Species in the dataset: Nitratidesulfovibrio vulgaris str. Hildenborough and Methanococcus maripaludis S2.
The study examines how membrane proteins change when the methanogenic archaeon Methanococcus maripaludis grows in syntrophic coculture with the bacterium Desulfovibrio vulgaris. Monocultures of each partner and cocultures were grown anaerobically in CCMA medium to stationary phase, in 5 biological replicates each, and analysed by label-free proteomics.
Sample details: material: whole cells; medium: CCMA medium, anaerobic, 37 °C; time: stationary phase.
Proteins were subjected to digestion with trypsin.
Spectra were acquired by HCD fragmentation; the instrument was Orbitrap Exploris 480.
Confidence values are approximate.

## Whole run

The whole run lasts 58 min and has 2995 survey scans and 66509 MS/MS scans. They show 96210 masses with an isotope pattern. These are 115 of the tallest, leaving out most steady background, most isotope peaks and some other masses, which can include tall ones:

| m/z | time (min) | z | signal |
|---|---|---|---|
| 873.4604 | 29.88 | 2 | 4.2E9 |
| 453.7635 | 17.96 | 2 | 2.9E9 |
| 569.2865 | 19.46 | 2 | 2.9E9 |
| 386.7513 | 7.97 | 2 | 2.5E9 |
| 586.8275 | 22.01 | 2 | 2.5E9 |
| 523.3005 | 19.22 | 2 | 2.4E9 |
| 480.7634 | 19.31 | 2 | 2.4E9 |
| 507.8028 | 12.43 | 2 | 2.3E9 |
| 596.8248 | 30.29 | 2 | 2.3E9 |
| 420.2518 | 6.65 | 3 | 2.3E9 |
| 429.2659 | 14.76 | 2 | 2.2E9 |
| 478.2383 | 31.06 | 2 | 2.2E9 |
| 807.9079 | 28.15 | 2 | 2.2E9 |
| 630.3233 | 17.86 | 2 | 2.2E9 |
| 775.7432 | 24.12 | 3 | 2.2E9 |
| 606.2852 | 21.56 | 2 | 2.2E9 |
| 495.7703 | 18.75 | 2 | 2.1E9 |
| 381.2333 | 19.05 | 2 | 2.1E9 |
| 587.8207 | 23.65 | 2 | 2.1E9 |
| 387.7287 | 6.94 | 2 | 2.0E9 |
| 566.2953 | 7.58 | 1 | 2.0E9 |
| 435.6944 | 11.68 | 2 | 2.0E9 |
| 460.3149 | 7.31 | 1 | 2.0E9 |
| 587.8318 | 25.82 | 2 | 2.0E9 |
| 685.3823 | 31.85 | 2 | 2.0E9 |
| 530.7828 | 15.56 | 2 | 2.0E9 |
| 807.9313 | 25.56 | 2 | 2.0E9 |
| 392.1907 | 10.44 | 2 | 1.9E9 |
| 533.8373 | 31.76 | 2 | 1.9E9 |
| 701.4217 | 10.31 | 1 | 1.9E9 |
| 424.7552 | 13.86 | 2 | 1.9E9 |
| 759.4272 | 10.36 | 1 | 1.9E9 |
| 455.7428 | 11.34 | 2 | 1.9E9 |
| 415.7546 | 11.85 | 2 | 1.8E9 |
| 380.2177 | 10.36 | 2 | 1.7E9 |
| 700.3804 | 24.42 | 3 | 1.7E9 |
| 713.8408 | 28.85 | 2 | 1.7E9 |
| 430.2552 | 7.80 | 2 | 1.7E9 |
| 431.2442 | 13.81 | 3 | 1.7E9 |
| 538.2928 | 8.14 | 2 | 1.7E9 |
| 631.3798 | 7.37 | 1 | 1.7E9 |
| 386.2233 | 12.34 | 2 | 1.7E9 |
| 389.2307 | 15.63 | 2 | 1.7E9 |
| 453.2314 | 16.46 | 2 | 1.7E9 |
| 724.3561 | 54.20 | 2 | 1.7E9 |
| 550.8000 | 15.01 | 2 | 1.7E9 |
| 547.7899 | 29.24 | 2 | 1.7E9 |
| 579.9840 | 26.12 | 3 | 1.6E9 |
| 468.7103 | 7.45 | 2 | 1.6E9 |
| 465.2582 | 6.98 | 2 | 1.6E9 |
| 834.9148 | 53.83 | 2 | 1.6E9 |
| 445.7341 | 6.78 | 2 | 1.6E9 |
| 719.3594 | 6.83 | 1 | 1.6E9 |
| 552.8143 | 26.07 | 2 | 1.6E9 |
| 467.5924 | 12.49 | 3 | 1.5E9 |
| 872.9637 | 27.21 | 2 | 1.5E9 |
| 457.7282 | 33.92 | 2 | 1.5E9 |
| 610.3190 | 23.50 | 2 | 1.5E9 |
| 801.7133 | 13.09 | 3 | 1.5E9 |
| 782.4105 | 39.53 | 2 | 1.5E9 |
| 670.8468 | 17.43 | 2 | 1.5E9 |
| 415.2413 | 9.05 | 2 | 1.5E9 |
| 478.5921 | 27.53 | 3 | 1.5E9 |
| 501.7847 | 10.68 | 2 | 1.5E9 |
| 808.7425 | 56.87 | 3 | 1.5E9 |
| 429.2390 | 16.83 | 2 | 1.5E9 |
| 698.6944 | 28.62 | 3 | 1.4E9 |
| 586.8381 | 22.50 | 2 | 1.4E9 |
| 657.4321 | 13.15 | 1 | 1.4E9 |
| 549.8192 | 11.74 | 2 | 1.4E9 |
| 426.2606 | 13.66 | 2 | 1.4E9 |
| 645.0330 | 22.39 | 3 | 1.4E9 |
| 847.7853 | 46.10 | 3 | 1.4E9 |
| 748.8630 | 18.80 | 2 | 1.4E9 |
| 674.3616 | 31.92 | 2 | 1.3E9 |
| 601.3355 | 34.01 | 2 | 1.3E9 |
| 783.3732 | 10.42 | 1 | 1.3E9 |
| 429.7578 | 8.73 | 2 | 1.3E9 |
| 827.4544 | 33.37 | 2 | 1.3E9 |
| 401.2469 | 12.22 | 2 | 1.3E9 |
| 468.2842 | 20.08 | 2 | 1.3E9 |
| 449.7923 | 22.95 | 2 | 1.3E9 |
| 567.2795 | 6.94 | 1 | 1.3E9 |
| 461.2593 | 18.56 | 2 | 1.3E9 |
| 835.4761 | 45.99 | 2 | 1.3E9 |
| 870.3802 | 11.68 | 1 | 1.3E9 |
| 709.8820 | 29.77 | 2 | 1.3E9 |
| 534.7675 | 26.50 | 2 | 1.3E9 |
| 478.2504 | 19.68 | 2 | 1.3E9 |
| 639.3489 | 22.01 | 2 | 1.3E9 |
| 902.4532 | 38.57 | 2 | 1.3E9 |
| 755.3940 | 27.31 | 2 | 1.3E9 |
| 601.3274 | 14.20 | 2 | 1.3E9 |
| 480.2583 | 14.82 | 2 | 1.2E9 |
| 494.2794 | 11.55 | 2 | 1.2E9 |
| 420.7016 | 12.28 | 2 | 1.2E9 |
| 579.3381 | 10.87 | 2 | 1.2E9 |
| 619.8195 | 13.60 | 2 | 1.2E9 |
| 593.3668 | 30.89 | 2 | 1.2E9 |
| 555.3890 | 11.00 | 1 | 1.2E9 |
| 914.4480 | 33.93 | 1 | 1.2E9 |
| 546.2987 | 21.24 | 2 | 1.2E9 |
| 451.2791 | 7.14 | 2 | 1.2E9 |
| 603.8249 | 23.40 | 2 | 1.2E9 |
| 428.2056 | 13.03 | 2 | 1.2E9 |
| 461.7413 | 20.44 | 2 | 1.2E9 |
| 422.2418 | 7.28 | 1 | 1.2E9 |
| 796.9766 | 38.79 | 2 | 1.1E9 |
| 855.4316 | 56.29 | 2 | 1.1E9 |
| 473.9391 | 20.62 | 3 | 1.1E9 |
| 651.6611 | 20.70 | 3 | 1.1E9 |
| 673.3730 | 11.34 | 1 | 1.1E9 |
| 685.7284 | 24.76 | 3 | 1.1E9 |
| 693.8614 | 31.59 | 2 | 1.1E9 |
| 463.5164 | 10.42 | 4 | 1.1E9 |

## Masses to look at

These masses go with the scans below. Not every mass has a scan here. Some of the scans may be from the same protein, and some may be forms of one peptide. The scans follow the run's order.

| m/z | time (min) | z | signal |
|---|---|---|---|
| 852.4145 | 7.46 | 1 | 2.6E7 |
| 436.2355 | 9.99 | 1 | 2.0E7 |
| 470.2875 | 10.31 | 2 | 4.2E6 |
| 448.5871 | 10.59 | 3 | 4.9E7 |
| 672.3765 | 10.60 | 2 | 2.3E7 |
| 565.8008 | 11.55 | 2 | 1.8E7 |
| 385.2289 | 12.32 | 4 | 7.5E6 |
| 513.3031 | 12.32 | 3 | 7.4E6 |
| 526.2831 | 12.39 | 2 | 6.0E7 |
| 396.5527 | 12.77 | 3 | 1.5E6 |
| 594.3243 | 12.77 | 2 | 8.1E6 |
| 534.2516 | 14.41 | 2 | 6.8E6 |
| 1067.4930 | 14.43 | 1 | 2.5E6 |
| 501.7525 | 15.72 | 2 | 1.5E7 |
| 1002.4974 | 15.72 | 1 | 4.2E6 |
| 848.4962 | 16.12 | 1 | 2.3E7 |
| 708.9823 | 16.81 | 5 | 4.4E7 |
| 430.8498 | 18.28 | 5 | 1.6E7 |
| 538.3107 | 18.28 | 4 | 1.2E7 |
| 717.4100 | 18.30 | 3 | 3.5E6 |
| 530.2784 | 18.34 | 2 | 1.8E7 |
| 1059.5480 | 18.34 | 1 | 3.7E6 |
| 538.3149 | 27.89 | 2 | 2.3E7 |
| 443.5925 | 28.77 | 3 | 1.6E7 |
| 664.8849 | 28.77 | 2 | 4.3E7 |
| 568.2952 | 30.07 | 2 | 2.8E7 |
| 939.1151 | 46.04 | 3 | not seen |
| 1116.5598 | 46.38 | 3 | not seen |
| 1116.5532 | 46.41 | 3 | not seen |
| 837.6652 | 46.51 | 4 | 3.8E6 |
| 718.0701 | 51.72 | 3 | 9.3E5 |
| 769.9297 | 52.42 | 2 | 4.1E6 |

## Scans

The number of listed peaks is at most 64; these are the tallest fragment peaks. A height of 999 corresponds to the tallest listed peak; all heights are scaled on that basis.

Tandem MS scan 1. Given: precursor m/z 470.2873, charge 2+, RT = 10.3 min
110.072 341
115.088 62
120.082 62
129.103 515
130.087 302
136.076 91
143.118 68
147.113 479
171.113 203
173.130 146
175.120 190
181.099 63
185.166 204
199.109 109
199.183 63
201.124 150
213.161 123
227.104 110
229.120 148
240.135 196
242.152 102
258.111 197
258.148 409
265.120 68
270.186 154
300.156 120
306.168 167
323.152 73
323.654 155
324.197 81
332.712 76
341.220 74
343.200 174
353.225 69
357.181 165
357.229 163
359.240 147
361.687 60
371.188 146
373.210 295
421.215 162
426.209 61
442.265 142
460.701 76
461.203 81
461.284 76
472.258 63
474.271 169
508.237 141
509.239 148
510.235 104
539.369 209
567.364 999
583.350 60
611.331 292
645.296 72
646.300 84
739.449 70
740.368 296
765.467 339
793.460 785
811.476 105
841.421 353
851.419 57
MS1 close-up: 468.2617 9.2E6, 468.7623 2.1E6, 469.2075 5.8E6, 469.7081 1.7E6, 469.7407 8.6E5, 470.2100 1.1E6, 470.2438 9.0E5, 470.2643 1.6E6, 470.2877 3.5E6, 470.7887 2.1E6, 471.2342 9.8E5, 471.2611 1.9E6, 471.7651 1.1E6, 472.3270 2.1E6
Top candidate: SIRPLPEK
Est. probability: 0.99
Protein: Lysine--tRNA ligase (lysS, Q729H5, Nitratidesulfovibrio vulgaris)
Peak assignments: 567.364 b5, 793.460 b7, 129.103 y1-H2O, 147.113 y1, 258.148 y2-H2O, 765.467 a7, 130.087 y1-NH3, 373.210 y3, 539.369 a5, 357.229 b3, 201.124 b2, 173.130 a2, 324.197 b6-NH3++, 332.712 b6++, 461.284 p-H2O++, 739.449 y6, 583.350 y5

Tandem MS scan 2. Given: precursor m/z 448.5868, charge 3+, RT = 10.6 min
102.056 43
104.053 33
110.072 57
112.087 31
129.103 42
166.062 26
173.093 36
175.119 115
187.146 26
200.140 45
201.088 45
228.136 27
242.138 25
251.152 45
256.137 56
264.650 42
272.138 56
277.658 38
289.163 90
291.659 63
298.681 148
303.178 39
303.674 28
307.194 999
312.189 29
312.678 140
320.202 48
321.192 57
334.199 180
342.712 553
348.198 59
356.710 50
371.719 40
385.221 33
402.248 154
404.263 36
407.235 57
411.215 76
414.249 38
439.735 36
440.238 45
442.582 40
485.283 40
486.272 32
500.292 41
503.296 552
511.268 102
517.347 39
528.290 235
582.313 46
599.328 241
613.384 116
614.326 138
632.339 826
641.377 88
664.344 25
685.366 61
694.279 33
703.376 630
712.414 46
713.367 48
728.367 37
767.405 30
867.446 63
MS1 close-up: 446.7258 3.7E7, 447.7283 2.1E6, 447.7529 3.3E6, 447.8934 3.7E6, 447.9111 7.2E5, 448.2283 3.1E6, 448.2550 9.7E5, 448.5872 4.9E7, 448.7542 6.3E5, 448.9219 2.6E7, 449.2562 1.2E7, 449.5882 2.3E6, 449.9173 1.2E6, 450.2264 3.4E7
Top candidate: RKENIAETLNR
Est. probability: 0.99
Protein: Heterodisulfide reductase, iron-sulfur-binding subunit, putative (DVU_0849, Q72DT0, Nitratidesulfovibrio vulgaris)
Peak assignments: 632.339 y5, 703.376 y6, 503.296 y4, 528.290 b4, 402.248 y3, 312.678 b5-NH3++, 614.326 y5-H2O, 613.384 a5, 175.119 y1, 511.268 b4-NH3, 289.163 y2, 641.377 b5, 685.366 y6-H2O, 348.198 b6-NH3++, 321.192 b5++, 256.137 b4-NH3++, 272.138 y2-NH3, 356.710 b6++, 712.414 b6, 201.088 AE internal, 200.140 NI-CO internal, 102.056 imm E, 264.650 b4++, 485.283 y4-H2O, 442.582 p-H2O+++, 414.249 b3, 173.093 AE-CO internal, 385.221 y3-NH3, 486.272 y4-NH3, 112.087 imm R-NH3, 312.189 b5-H2O++, 228.136 NI internal
Probable second peptide in the scan: LHNIGEVAAHGAR/3 at m/z 448.91, with 251.152 b2, 303.178 y3, 440.238 y4, 582.313 y6, 664.344 b6, 867.446 y9

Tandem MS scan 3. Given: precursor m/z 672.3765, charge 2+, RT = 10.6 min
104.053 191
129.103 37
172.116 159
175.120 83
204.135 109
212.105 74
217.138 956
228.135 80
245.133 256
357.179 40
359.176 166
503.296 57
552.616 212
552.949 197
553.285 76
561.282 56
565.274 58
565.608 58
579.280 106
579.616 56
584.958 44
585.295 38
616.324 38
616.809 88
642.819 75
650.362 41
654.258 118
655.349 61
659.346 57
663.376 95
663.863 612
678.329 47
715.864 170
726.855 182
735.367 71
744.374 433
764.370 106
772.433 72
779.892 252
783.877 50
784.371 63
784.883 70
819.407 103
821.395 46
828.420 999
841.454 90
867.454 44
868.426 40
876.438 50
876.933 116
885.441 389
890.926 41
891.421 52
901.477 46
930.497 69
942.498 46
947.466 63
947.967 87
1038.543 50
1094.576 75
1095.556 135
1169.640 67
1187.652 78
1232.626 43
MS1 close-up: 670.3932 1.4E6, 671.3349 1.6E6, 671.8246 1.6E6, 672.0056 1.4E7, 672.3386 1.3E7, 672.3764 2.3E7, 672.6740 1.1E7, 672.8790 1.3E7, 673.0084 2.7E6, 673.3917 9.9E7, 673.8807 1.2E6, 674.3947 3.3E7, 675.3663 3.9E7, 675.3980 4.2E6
Top candidate: RKENIAETLNR
Est. probability: 0.90
Protein: Heterodisulfide reductase, iron-sulfur-binding subunit, putative (DVU_0849, Q72DT0, Nitratidesulfovibrio vulgaris)
Peak assignments: 663.863 p-NH3++, 663.376 p-H2O++, 841.454 b7, 175.120 y1, 1187.652 y10, 930.497 y8, 1169.640 b10, 503.296 y4, 1038.543 b9-NH3, 942.498 b8
Probable second peptide in the scan: MINPAGPTHGHEIRPSDGK/3 at m/z 672.00, with 204.135 y2, 245.133 b2, 359.176 b3, 659.346 y6, 772.433 y7, 901.477 y8, 1095.556 y10, 1232.626 y11

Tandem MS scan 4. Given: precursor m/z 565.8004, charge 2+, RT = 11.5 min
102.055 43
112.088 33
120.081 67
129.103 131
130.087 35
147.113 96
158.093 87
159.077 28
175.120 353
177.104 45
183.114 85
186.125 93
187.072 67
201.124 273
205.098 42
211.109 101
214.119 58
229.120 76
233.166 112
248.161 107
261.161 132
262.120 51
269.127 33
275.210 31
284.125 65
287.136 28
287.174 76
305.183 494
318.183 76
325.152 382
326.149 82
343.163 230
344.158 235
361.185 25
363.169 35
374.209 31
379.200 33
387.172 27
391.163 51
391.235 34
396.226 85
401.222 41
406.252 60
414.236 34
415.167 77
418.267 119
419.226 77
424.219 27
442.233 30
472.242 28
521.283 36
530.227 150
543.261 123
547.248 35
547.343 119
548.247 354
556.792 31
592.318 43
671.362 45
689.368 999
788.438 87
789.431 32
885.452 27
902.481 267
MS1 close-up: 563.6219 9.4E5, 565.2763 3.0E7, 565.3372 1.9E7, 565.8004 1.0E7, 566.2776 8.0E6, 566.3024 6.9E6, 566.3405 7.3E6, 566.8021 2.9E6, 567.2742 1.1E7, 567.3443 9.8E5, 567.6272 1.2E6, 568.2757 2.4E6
Top candidate: EVNVPADMKK
Est. probability: 0.99
Protein: Heterodisulfide reductase, iron-sulfur-binding subunit, putative (DVU_0849, Q72DT0, Nitratidesulfovibrio vulgaris)
Peak assignments: 689.368 y6, 325.152 b3-H2O, 201.124 a2, 902.481 y8, 343.163 b3, 129.103 y1-H2O, 543.261 PADMK internal, 211.109 b2-H2O, 147.113 y1, 186.125 VN-CO internal, 788.438 y7, 415.167 PADM internal, 229.120 b2, 187.072 AD internal, 284.125 PAD internal, 406.252 y3, 214.119 VN internal, 671.362 y6-H2O, 592.318 y5, 102.055 a1, 521.283 y4, 130.087 y1-NH3, 414.236 a4, 556.792 p-H2O++, 275.210 y2, 442.233 b4, 159.077 AD-CO internal, 885.452 y8-NH3, 424.219 b4-H2O

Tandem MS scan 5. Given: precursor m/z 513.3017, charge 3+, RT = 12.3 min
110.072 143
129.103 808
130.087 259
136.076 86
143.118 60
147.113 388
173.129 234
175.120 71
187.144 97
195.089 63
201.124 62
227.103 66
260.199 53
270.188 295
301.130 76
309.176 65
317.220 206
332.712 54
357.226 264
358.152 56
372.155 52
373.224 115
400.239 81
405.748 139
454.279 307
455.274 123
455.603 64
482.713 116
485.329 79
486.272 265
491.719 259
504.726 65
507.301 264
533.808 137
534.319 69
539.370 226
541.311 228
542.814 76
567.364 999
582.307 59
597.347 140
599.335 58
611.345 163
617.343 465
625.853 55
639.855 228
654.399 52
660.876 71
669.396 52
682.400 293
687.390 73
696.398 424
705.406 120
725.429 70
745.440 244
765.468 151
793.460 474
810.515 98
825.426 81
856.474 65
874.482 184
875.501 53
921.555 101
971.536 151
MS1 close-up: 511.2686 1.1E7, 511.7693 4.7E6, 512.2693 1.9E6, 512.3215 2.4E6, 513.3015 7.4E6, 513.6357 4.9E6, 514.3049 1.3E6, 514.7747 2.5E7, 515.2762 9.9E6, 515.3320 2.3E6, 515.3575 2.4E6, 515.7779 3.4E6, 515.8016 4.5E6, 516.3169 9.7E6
Relative to scan 1, the neutral mass is about 598.32 Da heavier. Recurring here: scan 1's b2, b3, b5, b6++, b7 and y1. Shifted by that mass: that scan's y3 to 971.536 (y8 here).
Top candidate: SIRPLPEKYHGLK
Est. probability: 0.99
Protein: Lysine--tRNA ligase (lysS, Q729H5, Nitratidesulfovibrio vulgaris)
Peak assignments: 567.364 b5, 129.103 y1-H2O, 793.460 b7, 617.343 y5, 696.398 b12++, 147.113 y1, 454.279 b4, 486.272 y8++, 507.301 p-H2O+++, 357.226 b3, 130.087 y1-NH3, 745.440 y6, 173.129 a2, 639.855 b11++, 539.370 a5, 317.220 y3, 874.482 y7, 611.345 b10++, 765.468 a7, 971.536 y8, 110.072 imm H, 533.808 b9-H2O++, 373.224 y6++, 921.555 b8, 136.076 imm Y, 542.814 b9++, 301.130 YH internal, 687.390 b12-H2O++, 660.876 y11-NH3++, 227.103 PE internal, 309.176 y5++, 856.474 y7-H2O, 195.089 HG internal, 201.124 b2, 358.152 YHG internal, 332.712 b6++, 260.199 y2, 669.396 y11++

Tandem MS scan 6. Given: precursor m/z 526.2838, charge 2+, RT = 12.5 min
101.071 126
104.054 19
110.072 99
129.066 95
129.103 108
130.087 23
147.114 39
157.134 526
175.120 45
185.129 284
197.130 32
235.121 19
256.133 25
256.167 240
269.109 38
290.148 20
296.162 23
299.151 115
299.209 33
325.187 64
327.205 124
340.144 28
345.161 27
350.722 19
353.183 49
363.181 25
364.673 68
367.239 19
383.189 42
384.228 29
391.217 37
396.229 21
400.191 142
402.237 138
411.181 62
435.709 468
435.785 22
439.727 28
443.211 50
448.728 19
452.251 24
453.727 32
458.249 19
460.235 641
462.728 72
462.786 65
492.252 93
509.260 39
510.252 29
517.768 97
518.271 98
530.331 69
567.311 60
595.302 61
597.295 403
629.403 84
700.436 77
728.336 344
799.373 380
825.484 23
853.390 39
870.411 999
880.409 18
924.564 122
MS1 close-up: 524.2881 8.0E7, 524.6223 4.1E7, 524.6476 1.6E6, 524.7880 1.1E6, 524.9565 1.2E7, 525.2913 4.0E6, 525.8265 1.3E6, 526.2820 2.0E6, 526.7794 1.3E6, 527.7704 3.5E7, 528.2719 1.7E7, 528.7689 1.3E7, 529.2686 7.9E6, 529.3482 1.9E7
Top candidate: unassigned

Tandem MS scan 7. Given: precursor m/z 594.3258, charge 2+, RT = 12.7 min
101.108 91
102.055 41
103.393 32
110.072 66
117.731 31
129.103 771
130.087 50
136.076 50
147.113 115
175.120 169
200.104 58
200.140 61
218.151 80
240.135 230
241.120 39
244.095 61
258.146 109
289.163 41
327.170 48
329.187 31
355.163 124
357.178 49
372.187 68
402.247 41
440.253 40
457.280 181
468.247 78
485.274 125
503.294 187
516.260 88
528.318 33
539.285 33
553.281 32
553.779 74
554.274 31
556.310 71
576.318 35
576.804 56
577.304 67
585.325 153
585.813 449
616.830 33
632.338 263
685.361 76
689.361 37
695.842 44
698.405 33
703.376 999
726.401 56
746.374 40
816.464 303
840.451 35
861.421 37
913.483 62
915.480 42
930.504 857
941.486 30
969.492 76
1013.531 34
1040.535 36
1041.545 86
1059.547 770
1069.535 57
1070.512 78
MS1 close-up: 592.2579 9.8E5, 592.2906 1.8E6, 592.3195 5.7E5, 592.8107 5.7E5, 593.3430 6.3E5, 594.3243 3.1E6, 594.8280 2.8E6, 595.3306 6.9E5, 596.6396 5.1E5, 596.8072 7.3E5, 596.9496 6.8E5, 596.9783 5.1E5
Against scan 3, this peptide measures about 156.10 Da lighter. The peaks in common include scan 3's y1, y4 and y8. Shifted by that mass: scan 3's b7 to 685.361 (b6 here), b10 to 1013.531 (b9 here).
Top candidate: KENIAETLNR
Est. probability: 0.99
Protein: Heterodisulfide reductase, iron-sulfur-binding subunit, putative (DVU_0849, Q72DT0, Nitratidesulfovibrio vulgaris)
Peak assignments: 703.376 y6, 930.504 y8, 1059.547 y9, 585.813 p-NH3++, 816.464 y7, 632.338 y5, 240.135 b2-H2O, 503.294 y4, 457.280 a4, 175.120 y1, 585.325 p-H2O++, 485.274 b4, 355.163 b3-NH3, 258.146 b2, 101.108 a1, 1041.545 y9-H2O, 468.247 b4-NH3, 685.361 b6, 556.310 b5, 372.187 b3, 913.483 y8-NH3, 244.095 EN internal, 357.178 ENI internal, 289.163 y2, 402.247 y3, 102.055 imm E, 241.120 b2-NH3, 1013.531 b9, 539.285 b5-NH3, 528.318 a5

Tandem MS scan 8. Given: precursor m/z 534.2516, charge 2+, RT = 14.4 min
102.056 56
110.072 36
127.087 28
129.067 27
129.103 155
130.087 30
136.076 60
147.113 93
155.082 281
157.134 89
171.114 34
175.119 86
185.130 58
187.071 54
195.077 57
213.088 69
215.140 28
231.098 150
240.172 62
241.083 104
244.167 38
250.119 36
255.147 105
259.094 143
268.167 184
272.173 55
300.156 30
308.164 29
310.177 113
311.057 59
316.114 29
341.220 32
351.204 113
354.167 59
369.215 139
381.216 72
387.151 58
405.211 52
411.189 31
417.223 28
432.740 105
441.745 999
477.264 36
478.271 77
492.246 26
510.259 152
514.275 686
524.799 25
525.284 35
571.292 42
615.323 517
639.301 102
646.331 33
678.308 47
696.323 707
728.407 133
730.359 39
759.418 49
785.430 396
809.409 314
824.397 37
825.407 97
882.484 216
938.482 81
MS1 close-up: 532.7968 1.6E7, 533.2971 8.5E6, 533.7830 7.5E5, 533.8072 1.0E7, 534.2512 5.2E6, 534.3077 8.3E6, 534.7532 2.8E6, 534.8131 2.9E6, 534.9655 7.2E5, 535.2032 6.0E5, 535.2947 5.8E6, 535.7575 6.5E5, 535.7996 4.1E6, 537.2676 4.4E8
Top candidate: EELGEEAYK
Est. probability: 0.99
Protein: Lysine--tRNA ligase (lysS, Q729H5, Nitratidesulfovibrio vulgaris)
Peak assignments: 696.323 y6, 809.409 y7, 129.103 y1-H2O, 510.259 y4, 231.098 a2, 259.094 b2, 310.177 y2, 241.083 b2-H2O, 639.301 y5, 147.113 y1, 381.216 y3, 136.076 imm Y, 354.167 b3-H2O, 387.151 GEEA internal, 102.056 a1, 405.211 y7++, 678.308 y6-H2O, 411.189 b4-H2O, 300.156 ELG internal, 130.087 y1-NH3, 316.114 GEE internal, 492.246 y4-H2O
Probable second peptide in the scan: LAPGITPGNAR/2 at m/z 533.81, with 175.119 y1, 185.130 b2, 417.223 y4, 514.275 y5, 615.323 y6, 728.407 y7, 785.430 y8, 882.484 y9

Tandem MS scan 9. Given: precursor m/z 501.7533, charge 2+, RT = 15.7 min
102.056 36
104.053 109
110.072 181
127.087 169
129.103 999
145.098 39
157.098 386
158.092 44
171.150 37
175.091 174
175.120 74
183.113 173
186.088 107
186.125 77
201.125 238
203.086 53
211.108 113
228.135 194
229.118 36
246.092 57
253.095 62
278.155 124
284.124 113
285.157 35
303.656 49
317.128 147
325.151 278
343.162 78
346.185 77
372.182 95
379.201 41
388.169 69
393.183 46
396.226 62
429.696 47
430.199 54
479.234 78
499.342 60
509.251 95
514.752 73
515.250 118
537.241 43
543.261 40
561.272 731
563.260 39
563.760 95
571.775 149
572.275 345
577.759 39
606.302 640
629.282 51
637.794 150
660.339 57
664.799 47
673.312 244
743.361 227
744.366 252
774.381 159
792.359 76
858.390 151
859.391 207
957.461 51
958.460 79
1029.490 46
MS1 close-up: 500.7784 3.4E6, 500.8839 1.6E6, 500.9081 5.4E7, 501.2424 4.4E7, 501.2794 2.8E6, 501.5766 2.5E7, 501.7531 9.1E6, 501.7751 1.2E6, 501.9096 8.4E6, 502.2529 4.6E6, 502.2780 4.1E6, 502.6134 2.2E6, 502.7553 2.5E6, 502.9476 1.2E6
Relative to scan 4, the neutral mass is about 128.09 Da lighter. The peaks in common include that scan's b2 and b3. Moved by the same mass: that scan's y3 to 278.155 (y2 here), y4 to 393.183 (y3 here), y6 to 561.272 (y5 here), y7 to 660.339 (y6 here), y8 to 774.381 (y7 here).
Top candidate: EVNVPADMK
Est. probability: 0.99
Protein: Heterodisulfide reductase, iron-sulfur-binding subunit, putative (DVU_0849, Q72DT0, Nitratidesulfovibrio vulgaris)
Peak assignments: 129.103 y1-H2O, 561.272 y5, 325.151 b3-H2O, 201.125 a2, 774.381 y7, 278.155 y2, 284.124 PAD internal, 211.108 b2-H2O, 104.053 imm M, 343.162 b3, 660.339 y6, 393.183 y3, 543.261 y5-H2O, 229.118 b2, 102.056 a1
Probable second peptide in the scan: GVAMNAVDHPYGGGR/3 at m/z 500.91, with 157.098 b2, 175.120 y1, 228.135 b3, 346.185 y4, 509.251 y5, 606.302 y6, 743.361 y7, 858.390 y8, 957.461 y9

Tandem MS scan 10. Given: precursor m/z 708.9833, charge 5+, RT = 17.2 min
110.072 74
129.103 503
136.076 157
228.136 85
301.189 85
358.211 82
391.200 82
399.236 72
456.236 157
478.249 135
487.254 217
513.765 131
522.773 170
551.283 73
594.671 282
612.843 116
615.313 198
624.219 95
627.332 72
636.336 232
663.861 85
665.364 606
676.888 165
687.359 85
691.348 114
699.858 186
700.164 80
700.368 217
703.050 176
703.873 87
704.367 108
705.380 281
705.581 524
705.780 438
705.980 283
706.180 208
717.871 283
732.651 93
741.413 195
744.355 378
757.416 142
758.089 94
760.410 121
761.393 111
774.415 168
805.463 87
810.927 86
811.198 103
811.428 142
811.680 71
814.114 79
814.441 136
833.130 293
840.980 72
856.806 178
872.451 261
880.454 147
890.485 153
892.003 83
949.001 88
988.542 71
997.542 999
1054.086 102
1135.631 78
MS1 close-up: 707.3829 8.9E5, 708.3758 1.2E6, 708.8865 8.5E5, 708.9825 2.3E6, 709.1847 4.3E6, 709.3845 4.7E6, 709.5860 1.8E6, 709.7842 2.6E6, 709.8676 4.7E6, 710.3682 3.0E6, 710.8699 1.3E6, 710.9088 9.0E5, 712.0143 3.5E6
Top candidate: no confident match

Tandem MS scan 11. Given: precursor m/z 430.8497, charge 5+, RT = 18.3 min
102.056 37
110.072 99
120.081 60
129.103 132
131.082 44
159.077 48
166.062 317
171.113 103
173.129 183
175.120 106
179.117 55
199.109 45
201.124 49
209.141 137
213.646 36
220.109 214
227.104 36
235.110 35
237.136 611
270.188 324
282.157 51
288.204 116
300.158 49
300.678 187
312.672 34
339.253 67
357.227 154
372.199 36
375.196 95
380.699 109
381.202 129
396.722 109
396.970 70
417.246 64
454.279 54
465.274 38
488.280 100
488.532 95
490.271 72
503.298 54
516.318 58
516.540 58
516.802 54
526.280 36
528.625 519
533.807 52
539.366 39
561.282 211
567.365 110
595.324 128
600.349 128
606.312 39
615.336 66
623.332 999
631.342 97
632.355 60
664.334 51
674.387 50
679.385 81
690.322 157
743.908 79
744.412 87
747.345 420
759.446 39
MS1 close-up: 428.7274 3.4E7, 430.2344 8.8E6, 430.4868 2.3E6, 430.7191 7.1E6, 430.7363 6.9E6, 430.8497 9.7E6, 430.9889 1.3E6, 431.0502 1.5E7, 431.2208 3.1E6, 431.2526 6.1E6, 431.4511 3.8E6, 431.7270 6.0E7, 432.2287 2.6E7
Against scan 5, the neutral mass is about 612.33 Da heavier. The peaks in common include that scan's b2, b3, b4 and b5. Moved by the same mass, divided by the ion's charge: scan 5's y1 to 759.446 (y6 here), y5++ to 615.336 (y10++ here), y6++ to 679.385 (y11++ here).
Top candidate: SIRPLPEKYHGLKDVEIR
Est. probability: 0.99
Protein: Lysine--tRNA ligase (lysS, Q729H5, Nitratidesulfovibrio vulgaris)
Peak assignments: 528.625 y13+++, 173.129 a2, 357.227 b3, 288.204 y2, 567.365 b5, 175.120 y1, 110.072 imm H, 631.342 y5, 744.412 y12++ 13C, 679.385 y11++, 743.908 y12++, 615.336 y10++, 417.246 y3, 516.318 y4, 179.117 b3++, 454.279 b4, 533.807 y9++, 201.124 b2, 759.446 y6, 539.366 a5, 465.274 y8++, 102.056 imm E
Probable second peptide in the scan: LGEWAER/2 at m/z 430.72, with 171.113 b2, 300.158 b3, 561.282 y4, 690.322 y5, 747.345 y6

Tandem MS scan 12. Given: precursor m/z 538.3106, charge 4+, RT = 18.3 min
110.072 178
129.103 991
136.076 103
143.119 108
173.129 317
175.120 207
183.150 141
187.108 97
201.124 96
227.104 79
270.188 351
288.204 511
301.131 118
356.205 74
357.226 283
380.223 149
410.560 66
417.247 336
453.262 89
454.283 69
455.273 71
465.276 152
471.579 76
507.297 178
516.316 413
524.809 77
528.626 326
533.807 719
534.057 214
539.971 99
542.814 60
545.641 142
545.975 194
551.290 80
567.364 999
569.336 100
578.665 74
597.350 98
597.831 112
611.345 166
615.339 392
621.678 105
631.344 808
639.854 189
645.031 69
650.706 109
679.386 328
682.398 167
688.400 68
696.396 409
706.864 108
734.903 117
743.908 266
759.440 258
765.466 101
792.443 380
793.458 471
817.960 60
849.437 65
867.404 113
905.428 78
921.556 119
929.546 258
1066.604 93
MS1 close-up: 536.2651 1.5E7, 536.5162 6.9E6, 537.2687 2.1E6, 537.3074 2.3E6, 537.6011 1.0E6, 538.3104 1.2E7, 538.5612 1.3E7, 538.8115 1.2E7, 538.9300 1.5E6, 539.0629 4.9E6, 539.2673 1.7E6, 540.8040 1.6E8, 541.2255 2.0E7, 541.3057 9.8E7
Same neutral mass as scan 11, in a different charge state and at about the same time. The peaks in common include that scan's y5, y6, y8++, y9++, y10++, y11++, y12++ and y13+++.
Top candidate: SIRPLPEKYHGLKDVEIR
Est. probability: 0.99
Protein: Lysine--tRNA ligase (lysS, Q729H5, Nitratidesulfovibrio vulgaris)
Peak assignments: 567.364 b5, 631.344 y5, 533.807 y9++, 288.204 y2, 793.458 b7, 516.316 y4, 696.396 b12++, 615.339 y10++, 417.247 y3, 679.386 y11++, 528.626 y13+++, 173.129 a2, 357.226 b3, 743.908 y12++, 929.546 y8, 759.440 y6, 534.057 p-NH3++++, 175.120 y1, 545.975 b14+++ 13C, 639.854 b11++, 110.072 imm H, 507.297 b13+++, 611.345 b10++, 465.276 y8++, 380.223 y6++, 545.641 b14+++, 921.556 b8, 301.131 YH internal, 734.903 y12-H2O++, 650.706 y16+++, 621.678 b16+++, 136.076 imm Y, 765.466 a7, 201.124 b2, 1066.604 y9, 453.262 y11+++, 227.104 PE internal, 356.205 y9+++, 578.665 b15+++, 454.283 b4, 688.400 y17+++, 410.560 y10+++, 817.960 b14++, 542.814 b9++

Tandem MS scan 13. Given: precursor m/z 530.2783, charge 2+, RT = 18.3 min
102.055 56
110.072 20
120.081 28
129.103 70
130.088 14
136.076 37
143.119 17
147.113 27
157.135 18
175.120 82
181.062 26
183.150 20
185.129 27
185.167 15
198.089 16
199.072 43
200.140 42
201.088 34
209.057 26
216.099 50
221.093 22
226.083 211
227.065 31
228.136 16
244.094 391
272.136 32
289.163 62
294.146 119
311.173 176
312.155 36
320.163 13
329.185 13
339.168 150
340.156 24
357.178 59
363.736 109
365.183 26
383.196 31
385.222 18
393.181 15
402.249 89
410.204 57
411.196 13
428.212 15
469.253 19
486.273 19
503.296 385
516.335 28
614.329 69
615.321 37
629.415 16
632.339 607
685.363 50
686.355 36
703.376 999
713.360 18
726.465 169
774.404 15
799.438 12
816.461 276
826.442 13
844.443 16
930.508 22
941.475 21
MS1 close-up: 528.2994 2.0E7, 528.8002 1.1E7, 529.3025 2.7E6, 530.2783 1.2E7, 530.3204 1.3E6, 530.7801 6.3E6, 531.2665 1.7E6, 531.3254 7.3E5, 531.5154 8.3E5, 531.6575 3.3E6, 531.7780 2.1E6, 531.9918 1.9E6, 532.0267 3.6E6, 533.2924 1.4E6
Relative to scan 7, the neutral mass is about 128.10 Da lighter. The peaks in common include scan 7's y1, y2, y3, y4, y5, y6, y7 and y8. Moved by the same mass: scan 7's b3 to 244.094 (b2 here), b4 to 357.178 (b3 here), b5 to 428.212 (b4 here).
Top candidate: ENIAETLNR
Est. probability: 0.99
Protein: Heterodisulfide reductase, iron-sulfur-binding subunit, putative (DVU_0849, Q72DT0, Nitratidesulfovibrio vulgaris)
Peak assignments: 703.376 y6, 632.339 y5, 244.094 b2, 503.296 y4, 816.461 y7, 226.083 b2-H2O, 339.168 b3-H2O, 402.249 y3, 175.120 y1, 614.329 y5-H2O, 289.163 y2, 357.178 b3, 410.204 b4-H2O, 102.055 a1, 685.363 y6-H2O, 216.099 a2, 200.140 NI-CO internal, 686.355 y6-NH3, 201.088 AE internal, 272.136 y2-NH3, 227.065 b2-NH3, 185.129 IA internal, 930.508 y8, 486.273 y4-NH3, 385.222 y3-NH3, 157.135 IA-CO internal, 228.136 NI internal, 428.212 b4, 329.185 a3, 799.438 y7-NH3

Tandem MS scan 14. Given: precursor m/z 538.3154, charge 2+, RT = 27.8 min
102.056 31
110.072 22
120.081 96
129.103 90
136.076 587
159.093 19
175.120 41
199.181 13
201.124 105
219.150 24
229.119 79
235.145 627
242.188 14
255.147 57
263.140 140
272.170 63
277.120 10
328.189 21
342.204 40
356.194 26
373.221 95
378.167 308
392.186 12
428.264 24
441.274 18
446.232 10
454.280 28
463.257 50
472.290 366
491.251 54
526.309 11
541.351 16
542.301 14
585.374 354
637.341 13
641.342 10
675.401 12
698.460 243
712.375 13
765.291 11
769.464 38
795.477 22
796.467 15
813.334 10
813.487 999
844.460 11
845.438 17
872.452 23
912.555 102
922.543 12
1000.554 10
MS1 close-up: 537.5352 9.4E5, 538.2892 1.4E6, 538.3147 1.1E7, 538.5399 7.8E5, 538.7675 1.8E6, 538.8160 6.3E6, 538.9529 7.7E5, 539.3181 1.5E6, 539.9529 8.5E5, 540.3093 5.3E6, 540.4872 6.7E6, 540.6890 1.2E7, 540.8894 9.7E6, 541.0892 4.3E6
Top candidate: YVDLIVTPR
Est. probability: 0.99
Protein: Lysine--tRNA ligase (lysS, Q729H5, Nitratidesulfovibrio vulgaris)
Peak assignments: 813.487 y7, 235.145 a2, 136.076 imm Y, 472.290 y4, 585.374 y5, 378.167 b3, 698.460 y6, 263.140 b2, 201.124 VT internal, 912.555 y8, 373.221 y3, 229.119 DL internal, 272.170 y2, 255.147 y2-NH3, 491.251 b4, 463.257 a4, 175.120 y1, 342.204 DLI internal, 454.280 y4-H2O, 356.194 y3-NH3, 795.477 y7-H2O, 328.189 VDL internal, 441.274 VDLI internal, 796.467 y7-NH3

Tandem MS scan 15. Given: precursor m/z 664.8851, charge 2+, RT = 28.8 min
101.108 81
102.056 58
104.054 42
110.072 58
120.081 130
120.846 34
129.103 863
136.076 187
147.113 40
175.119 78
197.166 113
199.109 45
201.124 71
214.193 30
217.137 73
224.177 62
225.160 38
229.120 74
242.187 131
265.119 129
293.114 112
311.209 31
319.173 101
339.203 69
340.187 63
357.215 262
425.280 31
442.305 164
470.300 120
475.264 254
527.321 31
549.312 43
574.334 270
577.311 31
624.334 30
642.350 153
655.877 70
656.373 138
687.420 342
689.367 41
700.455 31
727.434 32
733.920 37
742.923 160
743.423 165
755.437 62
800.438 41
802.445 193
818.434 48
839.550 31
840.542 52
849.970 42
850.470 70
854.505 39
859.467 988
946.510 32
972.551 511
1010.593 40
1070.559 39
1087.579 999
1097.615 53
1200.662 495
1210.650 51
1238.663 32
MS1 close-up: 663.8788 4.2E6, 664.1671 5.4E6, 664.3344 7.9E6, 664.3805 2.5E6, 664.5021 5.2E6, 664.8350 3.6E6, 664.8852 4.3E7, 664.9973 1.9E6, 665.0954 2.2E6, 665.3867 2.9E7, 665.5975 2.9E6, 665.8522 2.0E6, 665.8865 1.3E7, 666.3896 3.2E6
Top candidate: KLDIGDIVGVSGR
Est. probability: 0.99
Protein: Lysine--tRNA ligase (lysS, Q729H5, Nitratidesulfovibrio vulgaris)
Peak assignments: 1087.579 y11, 859.467 y9, 972.551 y10, 1200.662 y12, 687.420 y7, 574.334 y6, 357.215 b3, 475.264 y5, 802.445 y8, 442.305 a4, 642.350 b6, 656.373 p-NH3++, 242.187 b2, 470.300 b4, 319.173 y3, 101.108 a1, 175.119 y1, 229.120 LD internal, 201.124 LD-CO internal, 655.877 p-H2O++, 339.203 b3-H2O, 340.187 b3-NH3, 224.177 b2-H2O, 755.437 b7, 1097.615 b11, 549.312 b11++, 1010.593 b10, 854.505 b8, 1070.559 y11-NH3, 225.160 b2-NH3, 727.434 a7, 527.321 b5, 214.193 a2, 624.334 b6-H2O

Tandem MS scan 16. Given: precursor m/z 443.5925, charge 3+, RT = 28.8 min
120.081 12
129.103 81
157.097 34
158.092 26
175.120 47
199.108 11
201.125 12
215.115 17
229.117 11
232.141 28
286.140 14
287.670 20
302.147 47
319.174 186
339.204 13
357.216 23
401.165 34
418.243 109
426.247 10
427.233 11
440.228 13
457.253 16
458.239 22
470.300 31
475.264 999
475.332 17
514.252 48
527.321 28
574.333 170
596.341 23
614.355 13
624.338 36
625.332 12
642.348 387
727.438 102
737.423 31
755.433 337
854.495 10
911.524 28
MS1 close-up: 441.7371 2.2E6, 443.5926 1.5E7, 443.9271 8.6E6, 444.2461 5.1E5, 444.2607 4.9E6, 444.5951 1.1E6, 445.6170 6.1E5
The same neutral mass as scan 15, at another charge and at about the same time. The peaks in common include scan 15's b5, b6, b7, b8, y1, y3, y5 and y6.
Top candidate: KLDIGDIVGVSGR
Est. probability: 0.99
Protein: Lysine--tRNA ligase (lysS, Q729H5, Nitratidesulfovibrio vulgaris)
Peak assignments: 475.264 y5, 642.348 b6, 755.433 b7, 319.174 y3, 574.333 y6, 418.243 y4, 727.438 a7, 129.103 VG-CO internal, 302.147 y3-NH3, 175.120 y1, 624.338 b6-H2O, 157.097 VG internal, 401.165 DIGD internal, 470.300 b4, 737.423 b7-H2O, 527.321 b5, 232.141 y2, 911.524 b9, 158.092 y1-NH3, 357.216 b3, 458.239 y5-NH3, 287.670 y6++, 215.115 y2-NH3, 457.253 y5-H2O, 286.140 DIG internal, 339.204 b3-H2O, 614.355 a6, 201.125 LD-CO internal, 229.117 LD internal, 854.495 b8

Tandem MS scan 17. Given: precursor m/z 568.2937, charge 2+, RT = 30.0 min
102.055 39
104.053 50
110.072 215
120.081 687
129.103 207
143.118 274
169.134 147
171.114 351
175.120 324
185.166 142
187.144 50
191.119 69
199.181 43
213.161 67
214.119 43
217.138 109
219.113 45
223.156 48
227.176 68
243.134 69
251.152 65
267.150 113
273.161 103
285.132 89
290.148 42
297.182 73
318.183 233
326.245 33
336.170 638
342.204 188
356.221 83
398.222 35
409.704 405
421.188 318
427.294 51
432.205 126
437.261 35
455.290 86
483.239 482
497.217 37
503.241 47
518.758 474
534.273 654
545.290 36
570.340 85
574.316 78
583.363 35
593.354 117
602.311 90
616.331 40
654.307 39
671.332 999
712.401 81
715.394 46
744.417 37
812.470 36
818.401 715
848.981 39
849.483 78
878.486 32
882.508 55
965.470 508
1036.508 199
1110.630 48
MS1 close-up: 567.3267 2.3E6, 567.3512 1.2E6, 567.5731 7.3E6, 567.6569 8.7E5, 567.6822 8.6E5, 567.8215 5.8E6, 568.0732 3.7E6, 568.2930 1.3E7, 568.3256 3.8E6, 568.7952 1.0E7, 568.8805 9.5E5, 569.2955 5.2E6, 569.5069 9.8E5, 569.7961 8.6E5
Top candidate: VAFFHIMDR
Est. probability: 0.99
Protein: Lysine--tRNA ligase (lysS, Q729H5, Nitratidesulfovibrio vulgaris)
Peak assignments: 671.332 y5, 818.401 y6, 120.081 imm F, 534.273 y4, 336.170 y5++, 965.470 y7, 483.239 y7++, 518.758 y8++, 409.704 y6++, 171.114 b2, 175.120 y1, 421.188 y3, 143.118 a2, 318.183 b3, 110.072 imm H, 1036.508 y8, 432.205 FFH internal, 602.311 b5, 574.316 a5, 191.119 AF-CO internal, 251.152 HI internal, 104.053 imm M, 223.156 HI-CO internal, 503.241 AFFH internal, 715.394 b6, 219.113 AF internal, 290.148 y2, 654.307 y5-NH3, 497.217 HIMD internal, 545.290 FFHI internal, 398.222 FHI internal

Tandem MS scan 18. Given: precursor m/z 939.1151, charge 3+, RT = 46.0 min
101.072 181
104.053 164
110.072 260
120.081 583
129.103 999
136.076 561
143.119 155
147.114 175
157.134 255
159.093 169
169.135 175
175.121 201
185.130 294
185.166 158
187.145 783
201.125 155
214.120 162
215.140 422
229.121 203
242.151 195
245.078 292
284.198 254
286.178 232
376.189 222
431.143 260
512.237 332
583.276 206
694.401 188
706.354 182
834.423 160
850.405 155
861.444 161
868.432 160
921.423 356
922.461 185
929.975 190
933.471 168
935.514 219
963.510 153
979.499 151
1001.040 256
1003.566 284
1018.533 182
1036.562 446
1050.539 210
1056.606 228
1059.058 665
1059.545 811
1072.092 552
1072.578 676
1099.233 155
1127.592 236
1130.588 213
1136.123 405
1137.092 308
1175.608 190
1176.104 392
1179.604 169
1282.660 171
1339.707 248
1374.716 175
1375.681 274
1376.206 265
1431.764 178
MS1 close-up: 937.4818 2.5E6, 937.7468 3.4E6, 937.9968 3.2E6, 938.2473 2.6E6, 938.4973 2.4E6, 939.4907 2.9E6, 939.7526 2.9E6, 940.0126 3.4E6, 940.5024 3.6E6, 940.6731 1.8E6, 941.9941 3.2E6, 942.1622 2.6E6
Top candidate: not identified

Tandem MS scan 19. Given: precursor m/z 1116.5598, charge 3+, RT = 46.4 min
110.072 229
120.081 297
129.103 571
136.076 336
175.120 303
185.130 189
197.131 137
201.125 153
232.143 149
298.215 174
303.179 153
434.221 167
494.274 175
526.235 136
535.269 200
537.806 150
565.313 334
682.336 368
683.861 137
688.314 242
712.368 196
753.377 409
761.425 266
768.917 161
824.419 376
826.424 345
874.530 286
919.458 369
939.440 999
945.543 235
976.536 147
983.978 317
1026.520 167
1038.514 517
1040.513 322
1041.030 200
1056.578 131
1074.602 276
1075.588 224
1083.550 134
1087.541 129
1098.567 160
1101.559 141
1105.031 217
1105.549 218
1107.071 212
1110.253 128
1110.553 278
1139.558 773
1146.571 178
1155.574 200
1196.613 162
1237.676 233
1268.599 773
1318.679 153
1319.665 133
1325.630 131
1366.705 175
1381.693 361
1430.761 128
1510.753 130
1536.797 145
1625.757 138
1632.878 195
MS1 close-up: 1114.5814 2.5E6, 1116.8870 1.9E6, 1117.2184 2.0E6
Top candidate: KHDIAPVLAEYEGLDADELETVDAAFTMAGR
Est. probability: 0.90
Protein: Lysine--tRNA ligase (lysS, Q729H5, Nitratidesulfovibrio vulgaris)
Peak assignments: 939.440 y9, 1268.599 y12, 1139.558 y11, 1038.514 y10, 753.377 y7, 824.419 y8, 919.458 b17++, 682.336 y6, 1381.693 y13, 826.424 b15++, 136.076 imm Y, 565.313 b5, 1040.513 b19++, 983.978 b18++, 175.120 y1, 120.081 imm F, 874.530 b8, 1110.553 p-H2O+++, 1074.602 b10, 761.425 b7, 1237.676 b11, 110.072 imm H, 1105.031 b20++, 535.269 y5, 1155.574 b21++, 712.368 b13++, 185.130 IA internal, 1146.571 b21-H2O++, 1366.705 b12, 494.274 b4, 434.221 y4, 768.917 b14++, 201.125 TV internal, 303.179 y3, 537.806 b10++, 232.143 y2, 1536.797 b14, 1625.757 y15, 197.131 PV internal, 683.861 b12++, 1056.578 b10-H2O

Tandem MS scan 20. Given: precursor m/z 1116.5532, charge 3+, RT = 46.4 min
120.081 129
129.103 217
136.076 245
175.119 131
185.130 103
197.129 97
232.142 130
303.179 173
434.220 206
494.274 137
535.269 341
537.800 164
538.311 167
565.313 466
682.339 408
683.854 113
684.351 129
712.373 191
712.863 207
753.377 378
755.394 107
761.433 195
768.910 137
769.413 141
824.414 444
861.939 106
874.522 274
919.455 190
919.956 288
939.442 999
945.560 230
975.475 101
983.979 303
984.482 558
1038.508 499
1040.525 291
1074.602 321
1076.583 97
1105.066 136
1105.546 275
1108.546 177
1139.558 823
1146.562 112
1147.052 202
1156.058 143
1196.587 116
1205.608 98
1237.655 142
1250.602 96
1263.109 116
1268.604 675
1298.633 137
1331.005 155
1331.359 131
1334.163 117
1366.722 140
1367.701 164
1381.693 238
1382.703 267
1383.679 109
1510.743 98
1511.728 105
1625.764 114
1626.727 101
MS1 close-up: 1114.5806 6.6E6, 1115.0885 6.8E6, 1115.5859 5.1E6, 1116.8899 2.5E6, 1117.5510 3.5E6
The same precursor as scan 19 and at about the same time. Recurring here: that scan's y7, y8, y9, y10, y11, y12, y13 and y15.
Top candidate: KHDIAPVLAEYEGLDADELETVDAAFTMAGR
Est. probability: 0.99
Protein: Lysine--tRNA ligase (lysS, Q729H5, Nitratidesulfovibrio vulgaris)
Peak assignments: 939.442 y9, 1139.558 y11, 1268.604 y12, 984.482 b18++ 13C, 1038.508 y10, 565.313 b5, 824.414 y8, 682.339 y6, 753.377 y7, 535.269 y5, 1074.602 b10, 983.979 b18++, 1040.525 b19++, 919.956 b17++ 13C, 874.522 b8, 1382.703 y13 13C, 136.076 imm Y, 1381.693 y13, 945.560 b9, 434.220 y4, 1147.052 b21-NH3++, 761.433 b7, 712.373 b13++, 919.455 b17++, 303.179 y3, 537.800 b10++, 1237.655 b11, 769.413 b14++ 13C, 1366.722 b12, 494.274 b4, 768.910 b14++, 175.119 y1, 232.142 y2, 684.351 b12++ 13C, 120.081 imm F, 1196.587 b22-NH3++, 1625.764 y15, 683.854 b12++, 1146.562 b21-H2O++, 861.939 b16++, 185.130 IA internal, 975.475 b18-NH3++, 1510.743 y14, 197.129 PV internal, 1250.602 y12-H2O

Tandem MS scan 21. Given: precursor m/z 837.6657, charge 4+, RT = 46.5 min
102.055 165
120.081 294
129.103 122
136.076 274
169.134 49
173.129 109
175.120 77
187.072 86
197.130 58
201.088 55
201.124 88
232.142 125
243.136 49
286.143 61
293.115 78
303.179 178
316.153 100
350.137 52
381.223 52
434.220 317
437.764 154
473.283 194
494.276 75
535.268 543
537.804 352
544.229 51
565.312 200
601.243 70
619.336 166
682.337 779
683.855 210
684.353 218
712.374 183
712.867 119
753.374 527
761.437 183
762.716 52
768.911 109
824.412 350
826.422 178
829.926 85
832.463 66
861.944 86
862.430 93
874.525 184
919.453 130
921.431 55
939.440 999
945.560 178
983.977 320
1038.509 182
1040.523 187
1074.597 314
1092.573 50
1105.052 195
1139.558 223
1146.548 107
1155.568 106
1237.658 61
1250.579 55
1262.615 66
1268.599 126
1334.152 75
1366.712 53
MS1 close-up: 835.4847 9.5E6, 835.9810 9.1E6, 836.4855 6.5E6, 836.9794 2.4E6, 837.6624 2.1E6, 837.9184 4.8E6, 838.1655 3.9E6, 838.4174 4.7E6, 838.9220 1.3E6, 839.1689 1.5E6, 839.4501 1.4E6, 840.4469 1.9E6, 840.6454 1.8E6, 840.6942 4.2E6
Same neutral mass as scan 20, at another charge and at about the same time. Shared peaks include scan 20's y5, y6, y7, y8, y9, y10, y11 and y12.
Top candidate: KHDIAPVLAEYEGLDADELETVDAAFTMAGR
Est. probability: 0.99
Protein: Lysine--tRNA ligase (lysS, Q729H5, Nitratidesulfovibrio vulgaris)
Peak assignments: 939.440 y9, 682.337 y6, 535.268 y5, 753.374 y7, 537.804 b10++, 824.412 y8, 983.977 b18++, 434.220 y4, 1074.597 b10, 120.081 imm F, 136.076 imm Y, 1139.558 y11, 684.353 b12++ 13C, 683.855 b12++, 565.312 b5, 1105.052 b20++, 473.283 b9++, 1040.523 b19++, 874.525 b8, 761.437 b7, 712.374 b13++, 1038.509 y10, 303.179 y3, 826.422 b15++, 945.560 b9, 619.336 b11++, 102.055 imm E, 437.764 b8++, 919.453 b17++, 1268.599 y12, 232.142 y2, 173.129 TV-CO internal, 768.911 b14++, 1155.568 b21++, 316.153 TVD internal, 201.124 TV internal, 861.944 b16++, 187.072 EG internal, 293.115 EY internal, 175.120 y1, 494.276 b4, 1262.615 b23++, 286.143 GLD internal, 1237.658 b11, 197.130 PV internal, 1250.579 y12-H2O, 921.431 y9-H2O, 201.088 AE internal, 1366.712 b12, 350.137 YEG internal, 381.223 b7++, 169.134 PV-CO internal, 243.136 EL internal

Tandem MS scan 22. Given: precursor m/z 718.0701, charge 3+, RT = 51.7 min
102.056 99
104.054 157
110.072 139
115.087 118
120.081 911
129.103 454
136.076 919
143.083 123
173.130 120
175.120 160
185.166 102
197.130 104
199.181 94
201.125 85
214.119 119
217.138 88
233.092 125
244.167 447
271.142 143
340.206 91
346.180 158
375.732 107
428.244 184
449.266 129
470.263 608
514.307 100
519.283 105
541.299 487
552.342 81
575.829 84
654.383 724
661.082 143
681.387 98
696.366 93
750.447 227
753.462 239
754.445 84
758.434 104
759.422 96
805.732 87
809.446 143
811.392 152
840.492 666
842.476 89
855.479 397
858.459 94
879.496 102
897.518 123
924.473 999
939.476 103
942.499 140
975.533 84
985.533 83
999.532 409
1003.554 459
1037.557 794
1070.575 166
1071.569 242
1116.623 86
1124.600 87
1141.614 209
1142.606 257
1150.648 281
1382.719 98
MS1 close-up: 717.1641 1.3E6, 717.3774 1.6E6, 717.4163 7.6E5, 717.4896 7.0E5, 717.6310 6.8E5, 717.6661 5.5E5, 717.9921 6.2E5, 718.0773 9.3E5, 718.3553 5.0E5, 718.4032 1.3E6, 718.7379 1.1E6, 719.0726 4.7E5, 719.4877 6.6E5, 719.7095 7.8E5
Top candidate: unidentified
Seems to contain ions of: IPLEVEGADILYSVIAPEPK/3 at m/z 718.40, with 244.167 y2, 470.263 y4, 541.299 y5, 552.342 b5, 654.383 y6, 809.446 b8, 924.473 b9, 1037.557 b10, 1116.623 y10

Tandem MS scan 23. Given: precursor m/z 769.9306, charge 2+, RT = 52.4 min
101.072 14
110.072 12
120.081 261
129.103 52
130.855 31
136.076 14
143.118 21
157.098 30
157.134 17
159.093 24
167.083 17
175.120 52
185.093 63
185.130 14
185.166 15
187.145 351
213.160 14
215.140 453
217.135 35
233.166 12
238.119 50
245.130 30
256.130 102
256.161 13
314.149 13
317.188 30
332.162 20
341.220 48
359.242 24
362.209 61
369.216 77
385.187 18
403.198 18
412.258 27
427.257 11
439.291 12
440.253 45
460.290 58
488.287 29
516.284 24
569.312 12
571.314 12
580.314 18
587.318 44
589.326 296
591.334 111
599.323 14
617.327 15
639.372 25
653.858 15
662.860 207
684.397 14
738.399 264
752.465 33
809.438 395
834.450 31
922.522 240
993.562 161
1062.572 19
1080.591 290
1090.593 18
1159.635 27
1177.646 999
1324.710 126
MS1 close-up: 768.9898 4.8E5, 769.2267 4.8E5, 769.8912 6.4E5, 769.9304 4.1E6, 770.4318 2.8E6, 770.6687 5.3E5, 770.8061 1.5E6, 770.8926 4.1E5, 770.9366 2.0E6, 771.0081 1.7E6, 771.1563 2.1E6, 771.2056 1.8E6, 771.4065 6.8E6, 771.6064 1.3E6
Top candidate: TLFPSALAFMTALR
Est. probability: 0.99
Protein: Transcriptional regulator, LysR family (DVU_1331, Q72CF2, Nitratidesulfovibrio vulgaris)
Peak assignments: 1177.646 y11, 215.140 b2, 809.438 y7, 187.145 a2, 589.326 y11++, 1080.591 y10, 738.399 y6, 120.081 imm F, 922.522 y8, 662.860 y12++, 993.562 y9, 1324.710 y12, 591.334 y5, 256.130 PSA internal, 369.216 PSAL internal, 185.093 PS internal, 362.209 b3, 460.290 y4, 175.120 y1, 238.119 PSA-H2O internal, 440.253 PSALA internal, 587.318 PSALAF internal, 217.135 FP-CO internal, 157.098 PS-CO internal, 245.130 FP internal, 1159.635 y11-H2O, 359.242 y3, 332.162 FPS internal, 1062.572 y10-H2O, 403.198 FPSA internal, 167.083 PS-H2O internal, 157.134 AL-CO internal, 617.327 b6, 653.858 y12-H2O++, 185.130 AL internal, 599.323 b6-H2O, 314.149 FPS-H2O internal

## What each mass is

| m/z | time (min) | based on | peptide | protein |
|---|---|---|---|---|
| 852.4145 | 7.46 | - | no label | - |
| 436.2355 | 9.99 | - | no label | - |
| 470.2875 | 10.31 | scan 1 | SIRPLPEK | lysS |
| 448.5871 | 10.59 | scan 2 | RKENIAETLNR | Heterodisulfide reductase, iron-sulfur-binding subunit, putative (Q72DT0) |
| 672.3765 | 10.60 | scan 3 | RKENIAETLNR | Heterodisulfide reductase, iron-sulfur-binding subunit, putative (Q72DT0) |
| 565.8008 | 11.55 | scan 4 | EVNVPADMKK | Heterodisulfide reductase, iron-sulfur-binding subunit, putative (Q72DT0) |
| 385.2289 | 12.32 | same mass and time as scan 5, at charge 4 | SIRPLPEKYHGLK | lysS |
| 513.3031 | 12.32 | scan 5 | SIRPLPEKYHGLK | lysS |
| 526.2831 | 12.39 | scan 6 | no label | - |
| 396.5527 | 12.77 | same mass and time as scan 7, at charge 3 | KENIAETLNR | Heterodisulfide reductase, iron-sulfur-binding subunit, putative (Q72DT0) |
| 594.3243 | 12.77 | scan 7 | KENIAETLNR | Heterodisulfide reductase, iron-sulfur-binding subunit, putative (Q72DT0) |
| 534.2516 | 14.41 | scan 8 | EELGEEAYK | lysS |
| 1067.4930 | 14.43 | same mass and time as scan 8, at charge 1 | EELGEEAYK | lysS |
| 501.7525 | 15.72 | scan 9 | EVNVPADMK | Heterodisulfide reductase, iron-sulfur-binding subunit, putative (Q72DT0) |
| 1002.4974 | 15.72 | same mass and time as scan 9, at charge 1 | EVNVPADMK | Heterodisulfide reductase, iron-sulfur-binding subunit, putative (Q72DT0) |
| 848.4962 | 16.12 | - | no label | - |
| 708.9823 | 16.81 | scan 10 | no label | - |
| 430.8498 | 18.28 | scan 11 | SIRPLPEKYHGLKDVEIR | lysS |
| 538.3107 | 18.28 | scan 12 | SIRPLPEKYHGLKDVEIR | lysS |
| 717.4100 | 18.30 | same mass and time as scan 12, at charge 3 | SIRPLPEKYHGLKDVEIR | lysS |
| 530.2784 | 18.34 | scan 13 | ENIAETLNR | Heterodisulfide reductase, iron-sulfur-binding subunit, putative (Q72DT0) |
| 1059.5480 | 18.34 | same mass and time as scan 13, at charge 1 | ENIAETLNR | Heterodisulfide reductase, iron-sulfur-binding subunit, putative (Q72DT0) |
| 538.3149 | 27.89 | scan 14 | YVDLIVTPR | lysS |
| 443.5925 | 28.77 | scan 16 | KLDIGDIVGVSGR | lysS |
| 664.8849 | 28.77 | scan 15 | KLDIGDIVGVSGR | lysS |
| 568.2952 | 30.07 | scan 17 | VAFFHIMDR | lysS |
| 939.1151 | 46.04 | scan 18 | no label | - |
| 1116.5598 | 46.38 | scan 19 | KHDIAPVLAEYEGLDADELETVDAAFTMAGR | lysS |
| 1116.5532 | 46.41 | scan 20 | KHDIAPVLAEYEGLDADELETVDAAFTMAGR | lysS |
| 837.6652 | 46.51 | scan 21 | KHDIAPVLAEYEGLDADELETVDAAFTMAGR | lysS |
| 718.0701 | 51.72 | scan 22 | no label | - |
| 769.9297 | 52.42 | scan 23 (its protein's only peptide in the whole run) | TLFPSALAFMTALR | Transcriptional regulator, LysR family (Q72CF2) (rests on one peptide) |

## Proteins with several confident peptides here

- Scans 1, 5, 8, 11, 12, 14, 15, 16, 17, 19, 20 and 21: 8 peptides of Lysine--tRNA ligase (lysS, Q729H5, Nitratidesulfovibrio vulgaris). These scans cover residues 40-70, 80-88, 99-107, 111-123, 145-162 and 167-175 of its 501 residues.
- Scans 2, 3, 4, 7, 9 and 13: 5 peptides of Heterodisulfide reductase, iron-sulfur-binding subunit, putative (DVU_0849, Q72DT0, Nitratidesulfovibrio vulgaris). These scans cover residues 612-621 and 705-715 of its 758 residues.